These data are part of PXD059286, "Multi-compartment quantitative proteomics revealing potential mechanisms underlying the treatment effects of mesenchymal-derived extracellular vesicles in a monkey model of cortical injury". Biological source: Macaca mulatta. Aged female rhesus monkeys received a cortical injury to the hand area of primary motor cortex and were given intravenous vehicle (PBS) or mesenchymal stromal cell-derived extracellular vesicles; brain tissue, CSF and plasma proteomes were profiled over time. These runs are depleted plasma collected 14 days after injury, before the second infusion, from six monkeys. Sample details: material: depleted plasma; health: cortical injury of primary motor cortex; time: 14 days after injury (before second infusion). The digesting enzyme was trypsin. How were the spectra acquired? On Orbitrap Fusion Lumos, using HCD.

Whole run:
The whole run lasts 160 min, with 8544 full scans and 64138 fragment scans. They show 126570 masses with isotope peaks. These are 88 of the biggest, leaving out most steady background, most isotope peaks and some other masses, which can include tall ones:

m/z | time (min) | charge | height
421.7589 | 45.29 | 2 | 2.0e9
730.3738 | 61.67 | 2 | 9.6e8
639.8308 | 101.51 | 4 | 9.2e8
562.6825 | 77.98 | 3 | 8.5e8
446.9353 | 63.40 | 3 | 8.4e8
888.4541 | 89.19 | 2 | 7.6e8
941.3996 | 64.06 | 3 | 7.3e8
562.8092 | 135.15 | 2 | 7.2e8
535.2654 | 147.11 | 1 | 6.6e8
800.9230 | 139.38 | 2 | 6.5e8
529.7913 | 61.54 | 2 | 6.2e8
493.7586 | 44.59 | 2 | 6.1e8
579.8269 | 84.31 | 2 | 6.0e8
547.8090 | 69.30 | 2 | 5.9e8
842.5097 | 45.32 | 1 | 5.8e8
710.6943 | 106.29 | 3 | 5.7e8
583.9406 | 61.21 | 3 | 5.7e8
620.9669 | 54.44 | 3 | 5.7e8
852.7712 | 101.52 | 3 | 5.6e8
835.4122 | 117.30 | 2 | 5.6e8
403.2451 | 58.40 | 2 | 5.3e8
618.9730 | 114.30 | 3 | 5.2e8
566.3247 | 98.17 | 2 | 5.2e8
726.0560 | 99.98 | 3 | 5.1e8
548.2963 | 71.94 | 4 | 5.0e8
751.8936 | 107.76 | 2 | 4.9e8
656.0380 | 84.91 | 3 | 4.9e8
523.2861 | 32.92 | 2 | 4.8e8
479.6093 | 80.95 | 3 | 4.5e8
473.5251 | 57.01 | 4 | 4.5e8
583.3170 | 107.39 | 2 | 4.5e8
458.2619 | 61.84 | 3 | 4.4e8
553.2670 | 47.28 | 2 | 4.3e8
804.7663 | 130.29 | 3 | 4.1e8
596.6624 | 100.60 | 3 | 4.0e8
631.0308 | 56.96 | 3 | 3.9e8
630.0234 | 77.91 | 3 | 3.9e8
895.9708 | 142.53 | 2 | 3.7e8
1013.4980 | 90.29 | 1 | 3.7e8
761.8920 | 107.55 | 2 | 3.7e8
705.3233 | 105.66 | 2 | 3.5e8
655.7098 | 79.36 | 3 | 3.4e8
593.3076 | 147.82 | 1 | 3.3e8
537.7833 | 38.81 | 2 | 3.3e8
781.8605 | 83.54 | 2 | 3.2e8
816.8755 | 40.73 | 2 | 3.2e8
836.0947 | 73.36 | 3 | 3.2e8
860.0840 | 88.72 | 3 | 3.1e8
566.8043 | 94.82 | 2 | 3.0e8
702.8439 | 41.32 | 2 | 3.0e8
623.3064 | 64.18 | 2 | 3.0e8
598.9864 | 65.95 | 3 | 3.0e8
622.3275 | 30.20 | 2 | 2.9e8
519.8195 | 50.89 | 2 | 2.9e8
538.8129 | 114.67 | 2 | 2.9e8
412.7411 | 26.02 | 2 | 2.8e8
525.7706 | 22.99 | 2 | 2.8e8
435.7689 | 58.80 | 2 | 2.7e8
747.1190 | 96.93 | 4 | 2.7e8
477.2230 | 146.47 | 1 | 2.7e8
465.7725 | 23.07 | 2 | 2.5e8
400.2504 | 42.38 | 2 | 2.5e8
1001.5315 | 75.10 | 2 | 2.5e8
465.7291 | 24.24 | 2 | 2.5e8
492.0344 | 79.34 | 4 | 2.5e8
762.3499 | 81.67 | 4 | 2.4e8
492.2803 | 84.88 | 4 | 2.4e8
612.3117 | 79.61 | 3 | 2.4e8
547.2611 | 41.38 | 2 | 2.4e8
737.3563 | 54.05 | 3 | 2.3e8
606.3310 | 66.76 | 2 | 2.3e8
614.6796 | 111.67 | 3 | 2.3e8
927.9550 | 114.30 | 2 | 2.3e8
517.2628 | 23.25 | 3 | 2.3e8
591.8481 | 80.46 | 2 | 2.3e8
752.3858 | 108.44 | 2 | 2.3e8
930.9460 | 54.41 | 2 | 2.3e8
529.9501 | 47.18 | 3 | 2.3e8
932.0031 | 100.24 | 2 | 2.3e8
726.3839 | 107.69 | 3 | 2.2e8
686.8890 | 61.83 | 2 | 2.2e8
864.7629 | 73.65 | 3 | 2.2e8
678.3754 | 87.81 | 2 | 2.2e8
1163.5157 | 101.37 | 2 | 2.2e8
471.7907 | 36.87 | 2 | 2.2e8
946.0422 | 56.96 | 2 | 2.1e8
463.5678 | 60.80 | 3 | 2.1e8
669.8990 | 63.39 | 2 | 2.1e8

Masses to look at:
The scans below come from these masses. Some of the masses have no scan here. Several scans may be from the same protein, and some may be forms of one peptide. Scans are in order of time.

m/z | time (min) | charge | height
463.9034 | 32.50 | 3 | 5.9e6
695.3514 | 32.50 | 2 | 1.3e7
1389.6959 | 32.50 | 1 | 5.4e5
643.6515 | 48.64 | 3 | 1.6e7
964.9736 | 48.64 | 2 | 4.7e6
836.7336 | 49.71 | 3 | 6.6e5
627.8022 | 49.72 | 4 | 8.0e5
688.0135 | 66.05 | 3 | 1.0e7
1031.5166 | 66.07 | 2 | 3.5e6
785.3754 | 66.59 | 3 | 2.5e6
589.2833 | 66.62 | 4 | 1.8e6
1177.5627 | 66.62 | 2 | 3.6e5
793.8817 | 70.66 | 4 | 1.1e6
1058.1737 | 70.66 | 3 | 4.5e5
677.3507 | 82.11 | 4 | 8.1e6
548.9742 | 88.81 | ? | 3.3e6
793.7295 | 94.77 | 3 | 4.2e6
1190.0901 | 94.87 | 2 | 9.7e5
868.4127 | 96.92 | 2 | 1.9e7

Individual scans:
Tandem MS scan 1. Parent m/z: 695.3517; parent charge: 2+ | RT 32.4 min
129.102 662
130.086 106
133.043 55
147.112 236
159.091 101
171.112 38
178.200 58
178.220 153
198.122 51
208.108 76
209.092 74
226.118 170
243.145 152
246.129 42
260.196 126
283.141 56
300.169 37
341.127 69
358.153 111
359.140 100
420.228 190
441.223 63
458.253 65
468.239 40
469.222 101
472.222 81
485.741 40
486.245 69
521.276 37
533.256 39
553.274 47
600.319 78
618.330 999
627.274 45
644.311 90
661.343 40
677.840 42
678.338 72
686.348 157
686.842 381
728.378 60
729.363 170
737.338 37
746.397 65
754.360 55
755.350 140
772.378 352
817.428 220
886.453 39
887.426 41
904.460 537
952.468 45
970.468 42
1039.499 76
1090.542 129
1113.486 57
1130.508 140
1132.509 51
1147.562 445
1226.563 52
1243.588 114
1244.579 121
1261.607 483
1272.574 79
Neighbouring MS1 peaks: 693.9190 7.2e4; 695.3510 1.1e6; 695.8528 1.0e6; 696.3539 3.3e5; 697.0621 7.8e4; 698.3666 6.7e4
Identified fragments: y1 +K at 147.112, y2 +I at 260.196, y3 +C[Carbamidomethyl] at 420.228, y4 +T at 521.276, y5 +P at 618.330, y6 +Q at 746.397, y7 +A at 817.428, y8 +S at 904.460, y9 +W at 1090.542, y10 +G at 1147.562, y11 +N at 1261.607, b2 +KN at 243.145, b3 +G at 300.169, b4 +W at 486.245, b6 +SA at 644.311, b7 +Q at 772.378, b9 +PT at 970.468, b9^2+ at 485.741, b10 +C[Carbamidomethyl] at 1130.508, b11 +I at 1243.588, y1-H2O at 129.102, y1-NH3 at 130.086, y5-H2O at 600.319, y6-H2O at 728.378, y6-NH3 at 729.363, y8-H2O at 886.453, y8-NH3 at 887.426, y11-NH3 at 1244.579, b2-NH3 at 226.118, b3-NH3 at 283.141, b4-H2O at 468.239, b4-NH3 at 469.222, b7-H2O at 754.360, b7-NH3 at 755.350, b9-H2O at 952.468, b10-NH3 at 1113.486, b11-NH3 at 1226.563, a4 at 458.253, precursor-H2O^2+ at 686.348, precursor-NH3^2+ at 686.842, internal-PTC[Carbamidomethyl]-H2O at 341.127, internal-NGW at 358.153, internal-PTC[Carbamidomethyl] at 359.140, internal-PTC[Carbamidomethyl]I at 472.222, imm C(cam) at 133.043, imm W at 159.091
Top candidate: KNGWSAQPTC[Carbamidomethyl]IK (confidence 99%)
From: Complement factor H (CFH, H9H3P6)

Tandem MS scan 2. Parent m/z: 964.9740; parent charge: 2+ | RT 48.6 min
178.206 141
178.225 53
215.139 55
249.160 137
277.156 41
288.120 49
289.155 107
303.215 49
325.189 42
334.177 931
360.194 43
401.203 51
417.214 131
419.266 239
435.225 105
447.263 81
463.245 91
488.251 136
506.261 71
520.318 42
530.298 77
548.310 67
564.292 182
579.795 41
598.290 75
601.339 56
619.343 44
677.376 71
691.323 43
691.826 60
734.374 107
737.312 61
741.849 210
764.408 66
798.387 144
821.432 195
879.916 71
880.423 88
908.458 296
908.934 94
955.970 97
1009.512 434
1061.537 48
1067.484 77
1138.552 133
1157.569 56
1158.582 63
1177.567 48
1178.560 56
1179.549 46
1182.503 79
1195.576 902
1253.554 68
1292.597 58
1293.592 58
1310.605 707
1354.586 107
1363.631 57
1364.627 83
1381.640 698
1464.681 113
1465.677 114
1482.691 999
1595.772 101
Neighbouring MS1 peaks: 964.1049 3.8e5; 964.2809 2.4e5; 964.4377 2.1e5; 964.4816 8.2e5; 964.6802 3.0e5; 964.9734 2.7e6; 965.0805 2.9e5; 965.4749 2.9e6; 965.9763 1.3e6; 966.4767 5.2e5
Identified fragments: y2 +RK at 303.215, y3 +C[Carbamidomethyl] at 463.245, y4 +T at 564.292, y5 +I at 677.376, y6 +S at 764.408, y7 +G at 821.432, y8 +S at 908.458, y9 +T at 1009.512, y10 +E at 1138.552, y11 +G at 1195.576, y11^2+ at 598.290, y12 +D at 1310.605, y13 +A at 1381.640, y13^2+ at 691.323, y14 +T at 1482.691, y14^2+ at 741.849, y15 +I at 1595.772, y15^2+ at 798.387, y16^2+ +Y at 879.916, b3 +LGY at 334.177, b4 +I at 447.263, b5 +T at 548.310, b6 +A at 619.343, b7 +D at 734.374, y11-H2O at 1177.567, y11-NH3 at 1178.560, y12-H2O at 1292.597, y13-H2O at 1363.631, y13-NH3 at 1364.627, y14-H2O at 1464.681, b5-H2O at 530.298, b6-H2O at 601.339, a4 at 419.266, precursor-H2O^2+ at 955.970, internal-IT at 215.139, internal-YI-CO at 249.160, internal-YI at 277.156, internal-TAD at 288.120, internal-ITAD at 401.203, internal-GYIT at 435.225, y13^2+ isotope at 691.826, y16^2+ isotope at 880.423, y12-H2O isotope at 1293.592, y14-H2O isotope at 1465.677
Top candidate: LGYITADGETSGSITC[Carbamidomethyl]RK (confidence 99%)
From: Complement factor H (CFH, H9H3P6)

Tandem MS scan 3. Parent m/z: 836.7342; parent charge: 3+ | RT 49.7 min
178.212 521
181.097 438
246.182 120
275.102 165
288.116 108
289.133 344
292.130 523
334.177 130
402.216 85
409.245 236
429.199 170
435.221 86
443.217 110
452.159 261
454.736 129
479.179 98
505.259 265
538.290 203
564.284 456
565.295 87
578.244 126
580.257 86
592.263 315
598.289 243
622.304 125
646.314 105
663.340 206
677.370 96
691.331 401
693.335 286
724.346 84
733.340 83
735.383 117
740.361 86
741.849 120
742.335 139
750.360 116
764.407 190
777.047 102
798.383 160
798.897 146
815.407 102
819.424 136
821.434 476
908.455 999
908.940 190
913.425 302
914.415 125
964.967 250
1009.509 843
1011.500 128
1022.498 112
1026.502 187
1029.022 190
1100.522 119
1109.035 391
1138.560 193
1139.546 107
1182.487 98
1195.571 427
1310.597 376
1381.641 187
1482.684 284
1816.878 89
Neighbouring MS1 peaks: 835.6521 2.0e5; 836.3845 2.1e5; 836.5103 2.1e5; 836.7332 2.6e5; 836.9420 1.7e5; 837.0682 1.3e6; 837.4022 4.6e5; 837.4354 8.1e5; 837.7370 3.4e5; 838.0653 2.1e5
Relative to scan 2, this peptide measures about 579.25 Da heavier. Shared peaks include scan 2's y11, y11^2+, y12, y13, y13^2+, y14, y14^2+ and y15^2+. Moved by the same mass: that scan's b3 to 913.425 (b7 here), b4 to 1026.502 (b8 here).
Identified fragments: y4 at 564.284, y5 +I at 677.370, y6 +S at 764.407, y7 +G at 821.434, y8 +S at 908.455, y8^2+ at 454.736, y9 +T at 1009.509, y9^2+ at 505.259, y10 +E at 1138.560, y11 +G at 1195.571, y11^2+ at 598.289, y12 +D at 1310.597, y13 +A at 1381.641, y13^2+ at 691.331, y14 +T at 1482.684, y14^2+ at 741.849, y15^2+ +I at 798.383, y18^2+ +LGY at 964.967, y19^2+ +K at 1029.022, y20^2+ +C[Carbamidomethyl] at 1109.035, b2 +YQ at 292.130, b3 +C[Carbamidomethyl] at 452.159, b4 +K at 580.257, b5 +L at 693.335, b6 +G at 750.360, b7 +Y at 913.425, b8 +I at 1026.502, y7-H2O^2+ at 402.216, y20-NH3^2+ at 1100.522, b2-NH3 at 275.102, b6-NH3 at 733.340, internal-TAD at 288.116, internal-C[Carbamidomethyl]K at 289.133, internal-LGY at 334.177, internal-GYIT at 435.221
Top candidate: YQC[Carbamidomethyl]KLGYITADGETSGSITC[Carbamidomethyl]RK (confidence 99%)
From: Complement factor H (CFH, H9H3P6)

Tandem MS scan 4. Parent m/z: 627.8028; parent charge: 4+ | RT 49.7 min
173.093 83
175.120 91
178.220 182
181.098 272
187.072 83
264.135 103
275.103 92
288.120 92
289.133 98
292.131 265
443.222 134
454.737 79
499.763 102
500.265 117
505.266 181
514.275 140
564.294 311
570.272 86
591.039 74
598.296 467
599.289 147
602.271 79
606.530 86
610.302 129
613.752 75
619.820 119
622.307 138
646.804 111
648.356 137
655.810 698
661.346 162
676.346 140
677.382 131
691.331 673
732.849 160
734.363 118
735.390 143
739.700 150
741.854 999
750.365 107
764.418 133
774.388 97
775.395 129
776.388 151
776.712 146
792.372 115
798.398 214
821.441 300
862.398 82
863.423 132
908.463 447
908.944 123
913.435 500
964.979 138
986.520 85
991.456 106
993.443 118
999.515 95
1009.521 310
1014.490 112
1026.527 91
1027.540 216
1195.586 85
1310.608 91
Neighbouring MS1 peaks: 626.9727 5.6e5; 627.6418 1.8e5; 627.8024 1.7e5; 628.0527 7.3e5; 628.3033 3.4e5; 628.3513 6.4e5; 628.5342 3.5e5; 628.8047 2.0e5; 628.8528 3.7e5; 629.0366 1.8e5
The same neutral mass as scan 3, at another charge and at about the same time. Recurring here: that scan's y9^2+, y11, y11^2+, y12, y13^2+, y14^2+, y15^2+ and y18^2+.
Identified fragments: y4 at 564.294, y5 +I at 677.382, y6 +S at 764.418, y7 +G at 821.441, y8 +S at 908.463, y8^2+ at 454.737, y9 +T at 1009.521, y9^2+ at 505.266, y11 +GE at 1195.586, y11^2+ at 598.296, y12 +D at 1310.608, y12^2+ at 655.810, y13^2+ +A at 691.331, y14^2+ +T at 741.854, y15^2+ +I at 798.398, y18^2+ +LGY at 964.979, y20^3+ +C[Carbamidomethyl]K at 739.700, b2 +YQ at 292.131, b6 at 750.365, b7 +Y at 913.435, b8 +I at 1026.527, y12-H2O^2+ at 646.804, y14-H2O^2+ at 732.849, b2-NH3 at 275.103, b14-NH3^2+ at 792.372, b19-H2O^2+ at 1014.490, a2 at 264.135, internal-TA at 173.093, internal-AD at 187.072, internal-TAD at 288.120, internal-C[Carbamidomethyl]K at 289.133
Top candidate: YQC[Carbamidomethyl]KLGYITADGETSGSITC[Carbamidomethyl]RK (confidence 99%)
From: Complement factor H (CFH, H9H3P6)

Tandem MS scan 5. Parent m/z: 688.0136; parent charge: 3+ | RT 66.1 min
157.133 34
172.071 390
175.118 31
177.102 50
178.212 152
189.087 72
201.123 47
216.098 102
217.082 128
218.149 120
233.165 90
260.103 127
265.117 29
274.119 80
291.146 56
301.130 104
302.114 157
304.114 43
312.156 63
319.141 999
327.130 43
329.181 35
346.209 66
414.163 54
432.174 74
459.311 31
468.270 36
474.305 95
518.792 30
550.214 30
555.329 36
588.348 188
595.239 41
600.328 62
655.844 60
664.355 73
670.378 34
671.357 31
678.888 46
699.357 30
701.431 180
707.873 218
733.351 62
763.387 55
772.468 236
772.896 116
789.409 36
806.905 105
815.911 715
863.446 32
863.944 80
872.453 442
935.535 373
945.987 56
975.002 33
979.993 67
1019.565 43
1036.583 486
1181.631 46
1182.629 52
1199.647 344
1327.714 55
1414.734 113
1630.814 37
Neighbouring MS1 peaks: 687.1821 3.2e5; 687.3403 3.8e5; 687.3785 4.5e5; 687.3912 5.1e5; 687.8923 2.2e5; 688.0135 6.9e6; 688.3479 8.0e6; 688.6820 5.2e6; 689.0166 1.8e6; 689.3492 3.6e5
Identified fragments: y2 +AK at 218.149, y3 +Q at 346.209, y4 +K at 474.305, y5 +N at 588.348, y6 +L at 701.431, y7 +A at 772.468, y8 +Y at 935.535, y8^2+ at 468.270, y9 +T at 1036.583, y9^2+ at 518.792, y10 +Y at 1199.647, y10^2+ at 600.328, y11 +Q at 1327.714, y11^2+ at 664.355, y12 +S at 1414.734, y12^2+ at 707.873, y14 +SE at 1630.814, y14^2+ at 815.911, y15^2+ +I at 872.453, y16^2+ +F at 945.987, b2 +NG at 172.071, b3 +F at 319.141, y2-NH3 at 201.123, y3-NH3 at 329.181, y9-NH3 at 1019.565, y10-H2O at 1181.631, y10-NH3 at 1182.629, y11-NH3^2+ at 655.844, y12-NH3^2+ at 699.357, y13-H2O^2+ at 763.387, y14-H2O^2+ at 806.905, y15-H2O^2+ at 863.446, y15-NH3^2+ at 863.944, b3-H2O at 301.130, b3-NH3 at 302.114, a3 at 291.146, internal-SE-CO at 189.087, internal-SQ at 216.098, internal-SE at 217.082, internal-YT at 265.117, internal-SES at 304.114, internal-SESQ at 432.174
Top candidate: NGFISESQYTYALNKQAK (confidence 99%)
From: Complement factor H (CFH, H9H3P6)

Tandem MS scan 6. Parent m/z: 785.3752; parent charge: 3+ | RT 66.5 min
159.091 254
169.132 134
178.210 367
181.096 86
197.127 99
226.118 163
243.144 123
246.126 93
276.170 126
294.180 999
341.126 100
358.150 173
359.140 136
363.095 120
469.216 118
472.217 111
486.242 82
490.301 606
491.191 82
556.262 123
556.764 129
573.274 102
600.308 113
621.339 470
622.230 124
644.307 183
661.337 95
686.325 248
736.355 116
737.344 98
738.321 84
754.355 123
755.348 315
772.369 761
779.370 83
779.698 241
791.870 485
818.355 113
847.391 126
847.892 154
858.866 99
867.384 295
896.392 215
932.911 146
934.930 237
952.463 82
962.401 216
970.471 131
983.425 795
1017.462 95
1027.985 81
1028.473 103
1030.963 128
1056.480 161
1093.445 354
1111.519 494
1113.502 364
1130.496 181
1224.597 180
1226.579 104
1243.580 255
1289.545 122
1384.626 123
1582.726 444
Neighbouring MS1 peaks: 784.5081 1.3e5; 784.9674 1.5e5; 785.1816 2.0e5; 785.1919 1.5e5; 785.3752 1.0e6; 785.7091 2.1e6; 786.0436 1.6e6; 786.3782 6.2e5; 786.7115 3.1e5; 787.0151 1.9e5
Relative to scan 1, the neutral mass is about 964.41 Da heavier. Recurring here: scan 1's b2, b4, b6, b7, b9, b10 and b11. Moved by the same mass: that scan's y1 to 1111.519 (y9 here), y2 to 1224.597 (y10 here), y3 to 1384.626 (y11 here), y5 to 1582.726 (y13 here).
Identified fragments: y2 +FK at 294.180, y3^2+ +V at 197.127, y4 +P at 490.301, y5 +M at 621.339, y7 +C[Carbamidomethyl]D at 896.392, y8 +S at 983.425, y9 +K at 1111.519, y9^2+ at 556.262, y10 +I at 1224.597, y11 +C[Carbamidomethyl] at 1384.626, y13 +PT at 1582.726, y13^2+ at 791.870, y16^2+ +SAQ at 934.930, y18^2+ +GW at 1056.480, y19^2+ +N at 1113.502, b2 +KN at 243.144, b4 +GW at 486.242, b5 +S at 573.274, b6 +A at 644.307, b7 +Q at 772.369, b9 +PT at 970.471, b10 +C[Carbamidomethyl] at 1130.496, b11 +I at 1243.580, b15^2+ at 867.384, b16^2+ +M at 932.911, b18^2+ +PV at 1030.963, y2-H2O at 276.170, y14-NH3^2+ at 847.391, b2-NH3 at 226.118, b4-NH3 at 469.216, b7-H2O at 754.355, b7-NH3 at 755.348, b9-H2O at 952.463, b15-NH3^2+ at 858.866, precursor-H2O^3+ at 779.370, precursor-NH3^3+ at 779.698, internal-NGW at 358.150, internal-SC[Carbamidomethyl]D at 363.095, internal-PTC[Carbamidomethyl]I at 472.217, internal-KSC[Carbamidomethyl]D at 491.191, internal-PTC[Carbamidomethyl]IK at 600.308, imm W at 159.091, y9^2+ isotope at 556.764, y14-NH3^2+ isotope at 847.892
Top candidate: KNGWSAQPTC[Carbamidomethyl]IKSC[Carbamidomethyl]DMPVFK (confidence 99%)
From: Complement factor H (CFH, H9H3P6)

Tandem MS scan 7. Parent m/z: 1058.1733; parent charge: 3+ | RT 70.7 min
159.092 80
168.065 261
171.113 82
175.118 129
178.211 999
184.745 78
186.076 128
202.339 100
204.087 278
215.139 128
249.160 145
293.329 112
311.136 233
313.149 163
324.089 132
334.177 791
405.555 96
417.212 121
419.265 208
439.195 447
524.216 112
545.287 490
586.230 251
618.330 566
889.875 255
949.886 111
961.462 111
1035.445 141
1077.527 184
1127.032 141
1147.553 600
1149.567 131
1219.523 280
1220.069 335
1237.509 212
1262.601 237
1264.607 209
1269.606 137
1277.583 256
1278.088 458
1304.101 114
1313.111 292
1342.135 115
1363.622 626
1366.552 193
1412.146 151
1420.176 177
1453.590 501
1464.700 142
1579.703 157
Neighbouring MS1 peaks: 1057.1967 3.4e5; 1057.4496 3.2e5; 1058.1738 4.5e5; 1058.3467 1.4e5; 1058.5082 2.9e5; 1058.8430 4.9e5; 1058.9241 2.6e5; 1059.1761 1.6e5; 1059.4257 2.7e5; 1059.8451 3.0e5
Against scan 2, the neutral mass is about 1243.56 Da heavier. Recurring here: that scan's b3. Shifted by that mass, divided by the ion's charge: scan 2's y11^2+ to 1220.069 (y22^2+ here), y13^2+ to 1313.111 (y24^2+ here), y14^2+ to 1363.622 (y25^2+ here), y15^2+ to 1420.176 (y26^2+ here).
Identified fragments: y5 at 618.330, y10 at 1147.553, y11 +N[Deamidated] at 1262.601, y20^2+ at 1127.032, y22^2+ +GE at 1220.069, y23^2+ +D at 1277.583, y24^2+ +A at 1313.111, y25^2+ +T at 1363.622, y26^2+ +I at 1420.176, b2 +LG at 171.113, b3 +Y at 334.177, b24^2+ at 1278.088, y24-H2O^2+ at 1304.101, b24-NH3^2+ at 1269.606, imm W at 159.092
Top candidate: LGYITADGETSGSITC[Carbamidomethyl]RKN[Deamidated]GWSAQPTC[Carbamidomethyl]IK (confidence 85%)
From: Complement factor H (CFH, H9H3P6)

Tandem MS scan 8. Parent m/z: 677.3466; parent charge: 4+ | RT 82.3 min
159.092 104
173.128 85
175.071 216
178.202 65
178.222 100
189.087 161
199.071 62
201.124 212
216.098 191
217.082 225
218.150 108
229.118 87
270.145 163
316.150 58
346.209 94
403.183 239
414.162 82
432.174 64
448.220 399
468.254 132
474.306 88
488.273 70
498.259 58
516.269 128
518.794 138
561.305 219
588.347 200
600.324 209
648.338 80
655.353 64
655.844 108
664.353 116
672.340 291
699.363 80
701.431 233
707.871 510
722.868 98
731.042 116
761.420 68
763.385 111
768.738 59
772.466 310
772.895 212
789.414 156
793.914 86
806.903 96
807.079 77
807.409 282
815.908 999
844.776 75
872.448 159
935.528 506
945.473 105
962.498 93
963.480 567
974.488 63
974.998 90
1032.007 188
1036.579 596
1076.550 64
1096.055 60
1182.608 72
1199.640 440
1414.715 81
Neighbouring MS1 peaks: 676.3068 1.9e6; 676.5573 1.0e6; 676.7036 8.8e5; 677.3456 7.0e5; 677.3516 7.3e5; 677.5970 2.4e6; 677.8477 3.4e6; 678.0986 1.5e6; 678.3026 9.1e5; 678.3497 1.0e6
Compared with scan 5, the neutral mass is about 644.34 Da heavier. Shared peaks include scan 5's y9, y9^2+, y10, y10^2+, y11^2+, y12^2+, y14^2+ and y15^2+. Shifted by that mass: scan 5's b3 to 963.480 (b9 here).
Identified fragments: y2 +AK at 218.150, y3 +Q at 346.209, y4 +K at 474.306, y5 +N at 588.347, y6 +L at 701.431, y7 +A at 772.466, y8 +Y at 935.528, y9 +T at 1036.579, y9^2+ at 518.794, y10 +Y at 1199.640, y10^2+ at 600.324, y11^2+ +Q at 664.353, y12^2+ +S at 707.871, y14^2+ +SE at 815.908, y15^2+ +I at 872.448, y17^2+ +GF at 974.488, y18^2+ +N[Deamidated] at 1032.007, y19^2+ +K at 1096.055, y19^3+ at 731.042, y20^3+ +I at 768.738, y21^3+ +D at 807.079, y22^3+ +I at 844.776, b2 +SS at 175.071, b4 +ID at 403.183, b5 +I at 516.269, b9 at 963.480, b10 +I at 1076.550, y2-NH3 at 201.124, y10-NH3 at 1182.608, y11-H2O^2+ at 655.353, y11-NH3^2+ at 655.844, y12-NH3^2+ at 699.363, y13-H2O^2+ at 763.385, y14-H2O^2+ at 806.903, b3-H2O at 270.145, b5-H2O at 498.259, b9-H2O at 945.473, a5 at 488.273, internal-SE-CO at 189.087, internal-SE-H2O at 199.071, internal-SQ at 216.098, internal-SE at 217.082, internal-ID at 229.118, internal-SID at 316.150, internal-SESQ at 432.174, internal-KN[Deamidated]GF at 448.220, y17^2+ isotope at 974.998
Top candidate: SSIDIKN[Deamidated]GFISESQYTYALNKQAK (confidence 95%)
From: Complement factor H (CFH, H9H3P6)

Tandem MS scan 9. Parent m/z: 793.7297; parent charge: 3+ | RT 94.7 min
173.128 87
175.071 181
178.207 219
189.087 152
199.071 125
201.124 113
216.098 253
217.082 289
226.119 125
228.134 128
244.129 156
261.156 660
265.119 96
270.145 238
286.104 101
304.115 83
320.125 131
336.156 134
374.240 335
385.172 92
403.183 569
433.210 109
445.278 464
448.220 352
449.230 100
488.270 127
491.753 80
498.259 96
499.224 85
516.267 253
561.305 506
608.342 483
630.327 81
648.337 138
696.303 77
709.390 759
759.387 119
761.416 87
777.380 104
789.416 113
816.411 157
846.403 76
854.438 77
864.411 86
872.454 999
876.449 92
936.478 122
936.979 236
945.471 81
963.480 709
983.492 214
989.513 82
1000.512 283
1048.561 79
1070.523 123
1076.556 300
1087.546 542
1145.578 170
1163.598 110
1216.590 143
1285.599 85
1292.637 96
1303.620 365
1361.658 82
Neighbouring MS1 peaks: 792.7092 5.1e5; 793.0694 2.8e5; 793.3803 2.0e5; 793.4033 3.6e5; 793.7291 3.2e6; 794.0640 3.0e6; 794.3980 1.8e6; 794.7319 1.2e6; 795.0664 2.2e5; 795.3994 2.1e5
Compared with scan 8, the neutral mass is about 327.19 Da lighter. The peaks in common include scan 8's b2, b4, b5, b9 and b10. Shifted by that mass: scan 8's y5 to 261.156 (y2 here), y6 to 374.240 (y3 here), y7 to 445.278 (y4 here), y8 to 608.342 (y5 here), y9 to 709.390 (y6 here).
Identified fragments: y2 +NK at 261.156, y3 +L at 374.240, y4 +A at 445.278, y5 +Y at 608.342, y6 +T at 709.390, y7 +Y at 872.454, y8 +Q at 1000.512, y9 +S at 1087.546, y10 +E at 1216.590, y11 +S at 1303.620, b2 +SS at 175.071, b4 +ID at 403.183, b5 +I at 516.267, b7 +KN[Deamidated] at 759.387, b8 +G at 816.411, b9 +F at 963.480, b10 +I at 1076.556, b11 +S at 1163.598, b12 +E at 1292.637, y2-NH3 at 244.129, y7-H2O at 854.438, y8-NH3 at 983.492, y8-H2O^2+ at 491.753, y9-NH3 at 1070.523, y11-H2O at 1285.599, b3-H2O at 270.145, b4-H2O at 385.172, b5-H2O at 498.259, b9-H2O at 945.471, b11-H2O at 1145.578, b13-H2O at 1361.658, a5 at 488.270, internal-SI-CO at 173.128, internal-SE-CO at 189.087, internal-SE-H2O at 199.071, internal-SI at 201.124, internal-SQ at 216.098, internal-SE at 217.082, internal-LN at 228.134, internal-YT at 265.119, internal-SES-H2O at 286.104, internal-SES at 304.115, internal-N[Deamidated]GF at 320.125, internal-TYA at 336.156, internal-N[Deamidated]GFI at 433.210, internal-KN[Deamidated]GF at 448.220, internal-YTYA at 499.224
Top candidate: SSIDIKN[Deamidated]GFISESQYTYALNK (confidence 95%)
From: Complement factor H (CFH, H9H3P6)

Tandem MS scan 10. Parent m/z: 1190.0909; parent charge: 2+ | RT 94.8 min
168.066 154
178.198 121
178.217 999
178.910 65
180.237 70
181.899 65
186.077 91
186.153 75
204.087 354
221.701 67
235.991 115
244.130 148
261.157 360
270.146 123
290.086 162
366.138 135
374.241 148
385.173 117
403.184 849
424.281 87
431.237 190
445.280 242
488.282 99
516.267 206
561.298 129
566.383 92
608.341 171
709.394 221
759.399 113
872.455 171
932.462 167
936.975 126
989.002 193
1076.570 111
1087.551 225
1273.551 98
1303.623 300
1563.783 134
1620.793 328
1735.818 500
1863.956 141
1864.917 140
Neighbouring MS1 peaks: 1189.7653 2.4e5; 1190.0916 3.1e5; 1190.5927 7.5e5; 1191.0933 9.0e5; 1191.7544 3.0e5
Same neutral mass as scan 9, in a different charge state and at about the same time. Shared peaks include scan 9's y2, y3, y4, y5, y6, y7, y9 and y11.
Identified fragments: y2 +NK at 261.157, y3 +L at 374.241, y4 +A at 445.280, y5 +Y at 608.341, y6 +T at 709.394, y7 +Y at 872.455, y9 +SQ at 1087.551, y11 +SE at 1303.623, y13 +FI at 1563.783, y14 +G at 1620.793, y15 +N[Deamidated] at 1735.818, y16^2+ +K at 932.462, y17^2+ +I at 989.002, b4 at 403.184, b5 +I at 516.267, b7 +KN[Deamidated] at 759.399, b10 +GFI at 1076.570, y2-NH3 at 244.130, b3-H2O at 270.146, b4-H2O at 385.173
Top candidate: SSIDIKN[Deamidated]GFISESQYTYALNK (confidence 99%)
From: Complement factor H (CFH, H9H3P6)

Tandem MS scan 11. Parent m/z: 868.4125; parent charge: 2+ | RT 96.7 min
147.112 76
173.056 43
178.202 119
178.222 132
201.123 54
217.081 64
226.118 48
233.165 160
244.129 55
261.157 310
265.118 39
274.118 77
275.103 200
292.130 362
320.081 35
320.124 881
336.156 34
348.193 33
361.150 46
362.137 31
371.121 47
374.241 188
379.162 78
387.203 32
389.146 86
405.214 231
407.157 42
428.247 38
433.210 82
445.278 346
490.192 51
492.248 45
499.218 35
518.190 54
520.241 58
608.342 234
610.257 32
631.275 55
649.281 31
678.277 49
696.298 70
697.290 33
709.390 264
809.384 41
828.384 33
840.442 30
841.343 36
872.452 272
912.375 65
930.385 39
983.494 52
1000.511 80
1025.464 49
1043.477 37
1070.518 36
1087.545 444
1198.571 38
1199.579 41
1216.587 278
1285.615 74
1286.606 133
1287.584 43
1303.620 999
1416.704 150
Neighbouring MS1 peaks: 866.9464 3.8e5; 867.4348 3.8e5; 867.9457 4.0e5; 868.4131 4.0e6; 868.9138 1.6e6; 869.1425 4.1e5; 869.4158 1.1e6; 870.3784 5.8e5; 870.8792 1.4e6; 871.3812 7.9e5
Compared with scan 10, this peptide measures about 643.36 Da lighter. Shared peaks include scan 10's y2, y3, y4, y5, y6, y7, y9 and y11. Shifted by that mass: that scan's b10 to 433.210 (b4 here).
Identified fragments: y1 +K at 147.112, y2 +N at 261.157, y3 +L at 374.241, y4 +A at 445.278, y5 +Y at 608.342, y6 +T at 709.390, y7 +Y at 872.452, y8 +Q at 1000.511, y9 +S at 1087.545, y10 +E at 1216.587, y11 +S at 1303.620, y12 +I at 1416.704, b2 +N[Deamidated]G at 173.056, b3 +F at 320.124, b4 +I at 433.210, b5 +S at 520.241, b6 +E at 649.281, y2-NH3 at 244.129, y4-NH3 at 428.247, y8-NH3 at 983.494, y8-NH3^2+ at 492.248, y9-NH3 at 1070.518, y10-H2O at 1198.571, y11-H2O at 1285.615, b6-H2O at 631.275, a3 at 292.130, a4 at 405.214, internal-IS at 201.123, internal-SE at 217.081, internal-YT at 265.118, internal-TYA at 336.156, internal-FIS at 348.193, internal-SQY-H2O at 361.150, internal-SQY at 379.162, internal-YTYA at 499.218, y10-H2O isotope at 1199.579
Top candidate: N[Deamidated]GFISESQYTYALNK (confidence 98%)
From: Complement factor H (CFH, H9H3P6)

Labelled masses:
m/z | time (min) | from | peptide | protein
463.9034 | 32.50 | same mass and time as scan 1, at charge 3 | KNGWSAQPTC[Carbamidomethyl]IK | CFH
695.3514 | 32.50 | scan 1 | KNGWSAQPTC[Carbamidomethyl]IK | CFH
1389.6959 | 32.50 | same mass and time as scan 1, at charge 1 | KNGWSAQPTC[Carbamidomethyl]IK | CFH
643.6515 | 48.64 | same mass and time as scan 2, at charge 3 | LGYITADGETSGSITC[Carbamidomethyl]RK | CFH
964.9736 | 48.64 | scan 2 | LGYITADGETSGSITC[Carbamidomethyl]RK | CFH
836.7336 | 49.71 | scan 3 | YQC[Carbamidomethyl]KLGYITADGETSGSITC[Carbamidomethyl]RK | CFH
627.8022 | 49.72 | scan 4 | YQC[Carbamidomethyl]KLGYITADGETSGSITC[Carbamidomethyl]RK | CFH
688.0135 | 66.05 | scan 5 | NGFISESQYTYALNKQAK | CFH
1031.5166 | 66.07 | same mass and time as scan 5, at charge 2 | NGFISESQYTYALNKQAK | CFH
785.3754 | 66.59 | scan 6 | KNGWSAQPTC[Carbamidomethyl]IKSC[Carbamidomethyl]DMPVFK | CFH
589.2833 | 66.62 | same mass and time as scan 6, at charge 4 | KNGWSAQPTC[Carbamidomethyl]IKSC[Carbamidomethyl]DMPVFK | CFH
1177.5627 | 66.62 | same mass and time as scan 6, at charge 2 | KNGWSAQPTC[Carbamidomethyl]IKSC[Carbamidomethyl]DMPVFK | CFH
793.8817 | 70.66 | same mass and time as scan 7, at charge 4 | LGYITADGETSGSITC[Carbamidomethyl]RKN[Deamidated]GWSAQPTC[Carbamidomethyl]IK | CFH
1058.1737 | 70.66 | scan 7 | LGYITADGETSGSITC[Carbamidomethyl]RKN[Deamidated]GWSAQPTC[Carbamidomethyl]IK | CFH
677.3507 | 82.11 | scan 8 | SSIDIKN[Deamidated]GFISESQYTYALNKQAK | CFH
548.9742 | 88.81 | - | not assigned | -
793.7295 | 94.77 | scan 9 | SSIDIKN[Deamidated]GFISESQYTYALNK | CFH
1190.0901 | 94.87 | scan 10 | SSIDIKN[Deamidated]GFISESQYTYALNK | CFH
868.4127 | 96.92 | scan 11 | N[Deamidated]GFISESQYTYALNK | CFH

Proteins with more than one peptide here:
- Scans 1, 2, 3, 4, 5, 6, 7, 8, 9, 10 and 11: 9 peptides of Complement factor H (CFH, H9H3P6). These scans cover residues 451-515 of its 1235 residues.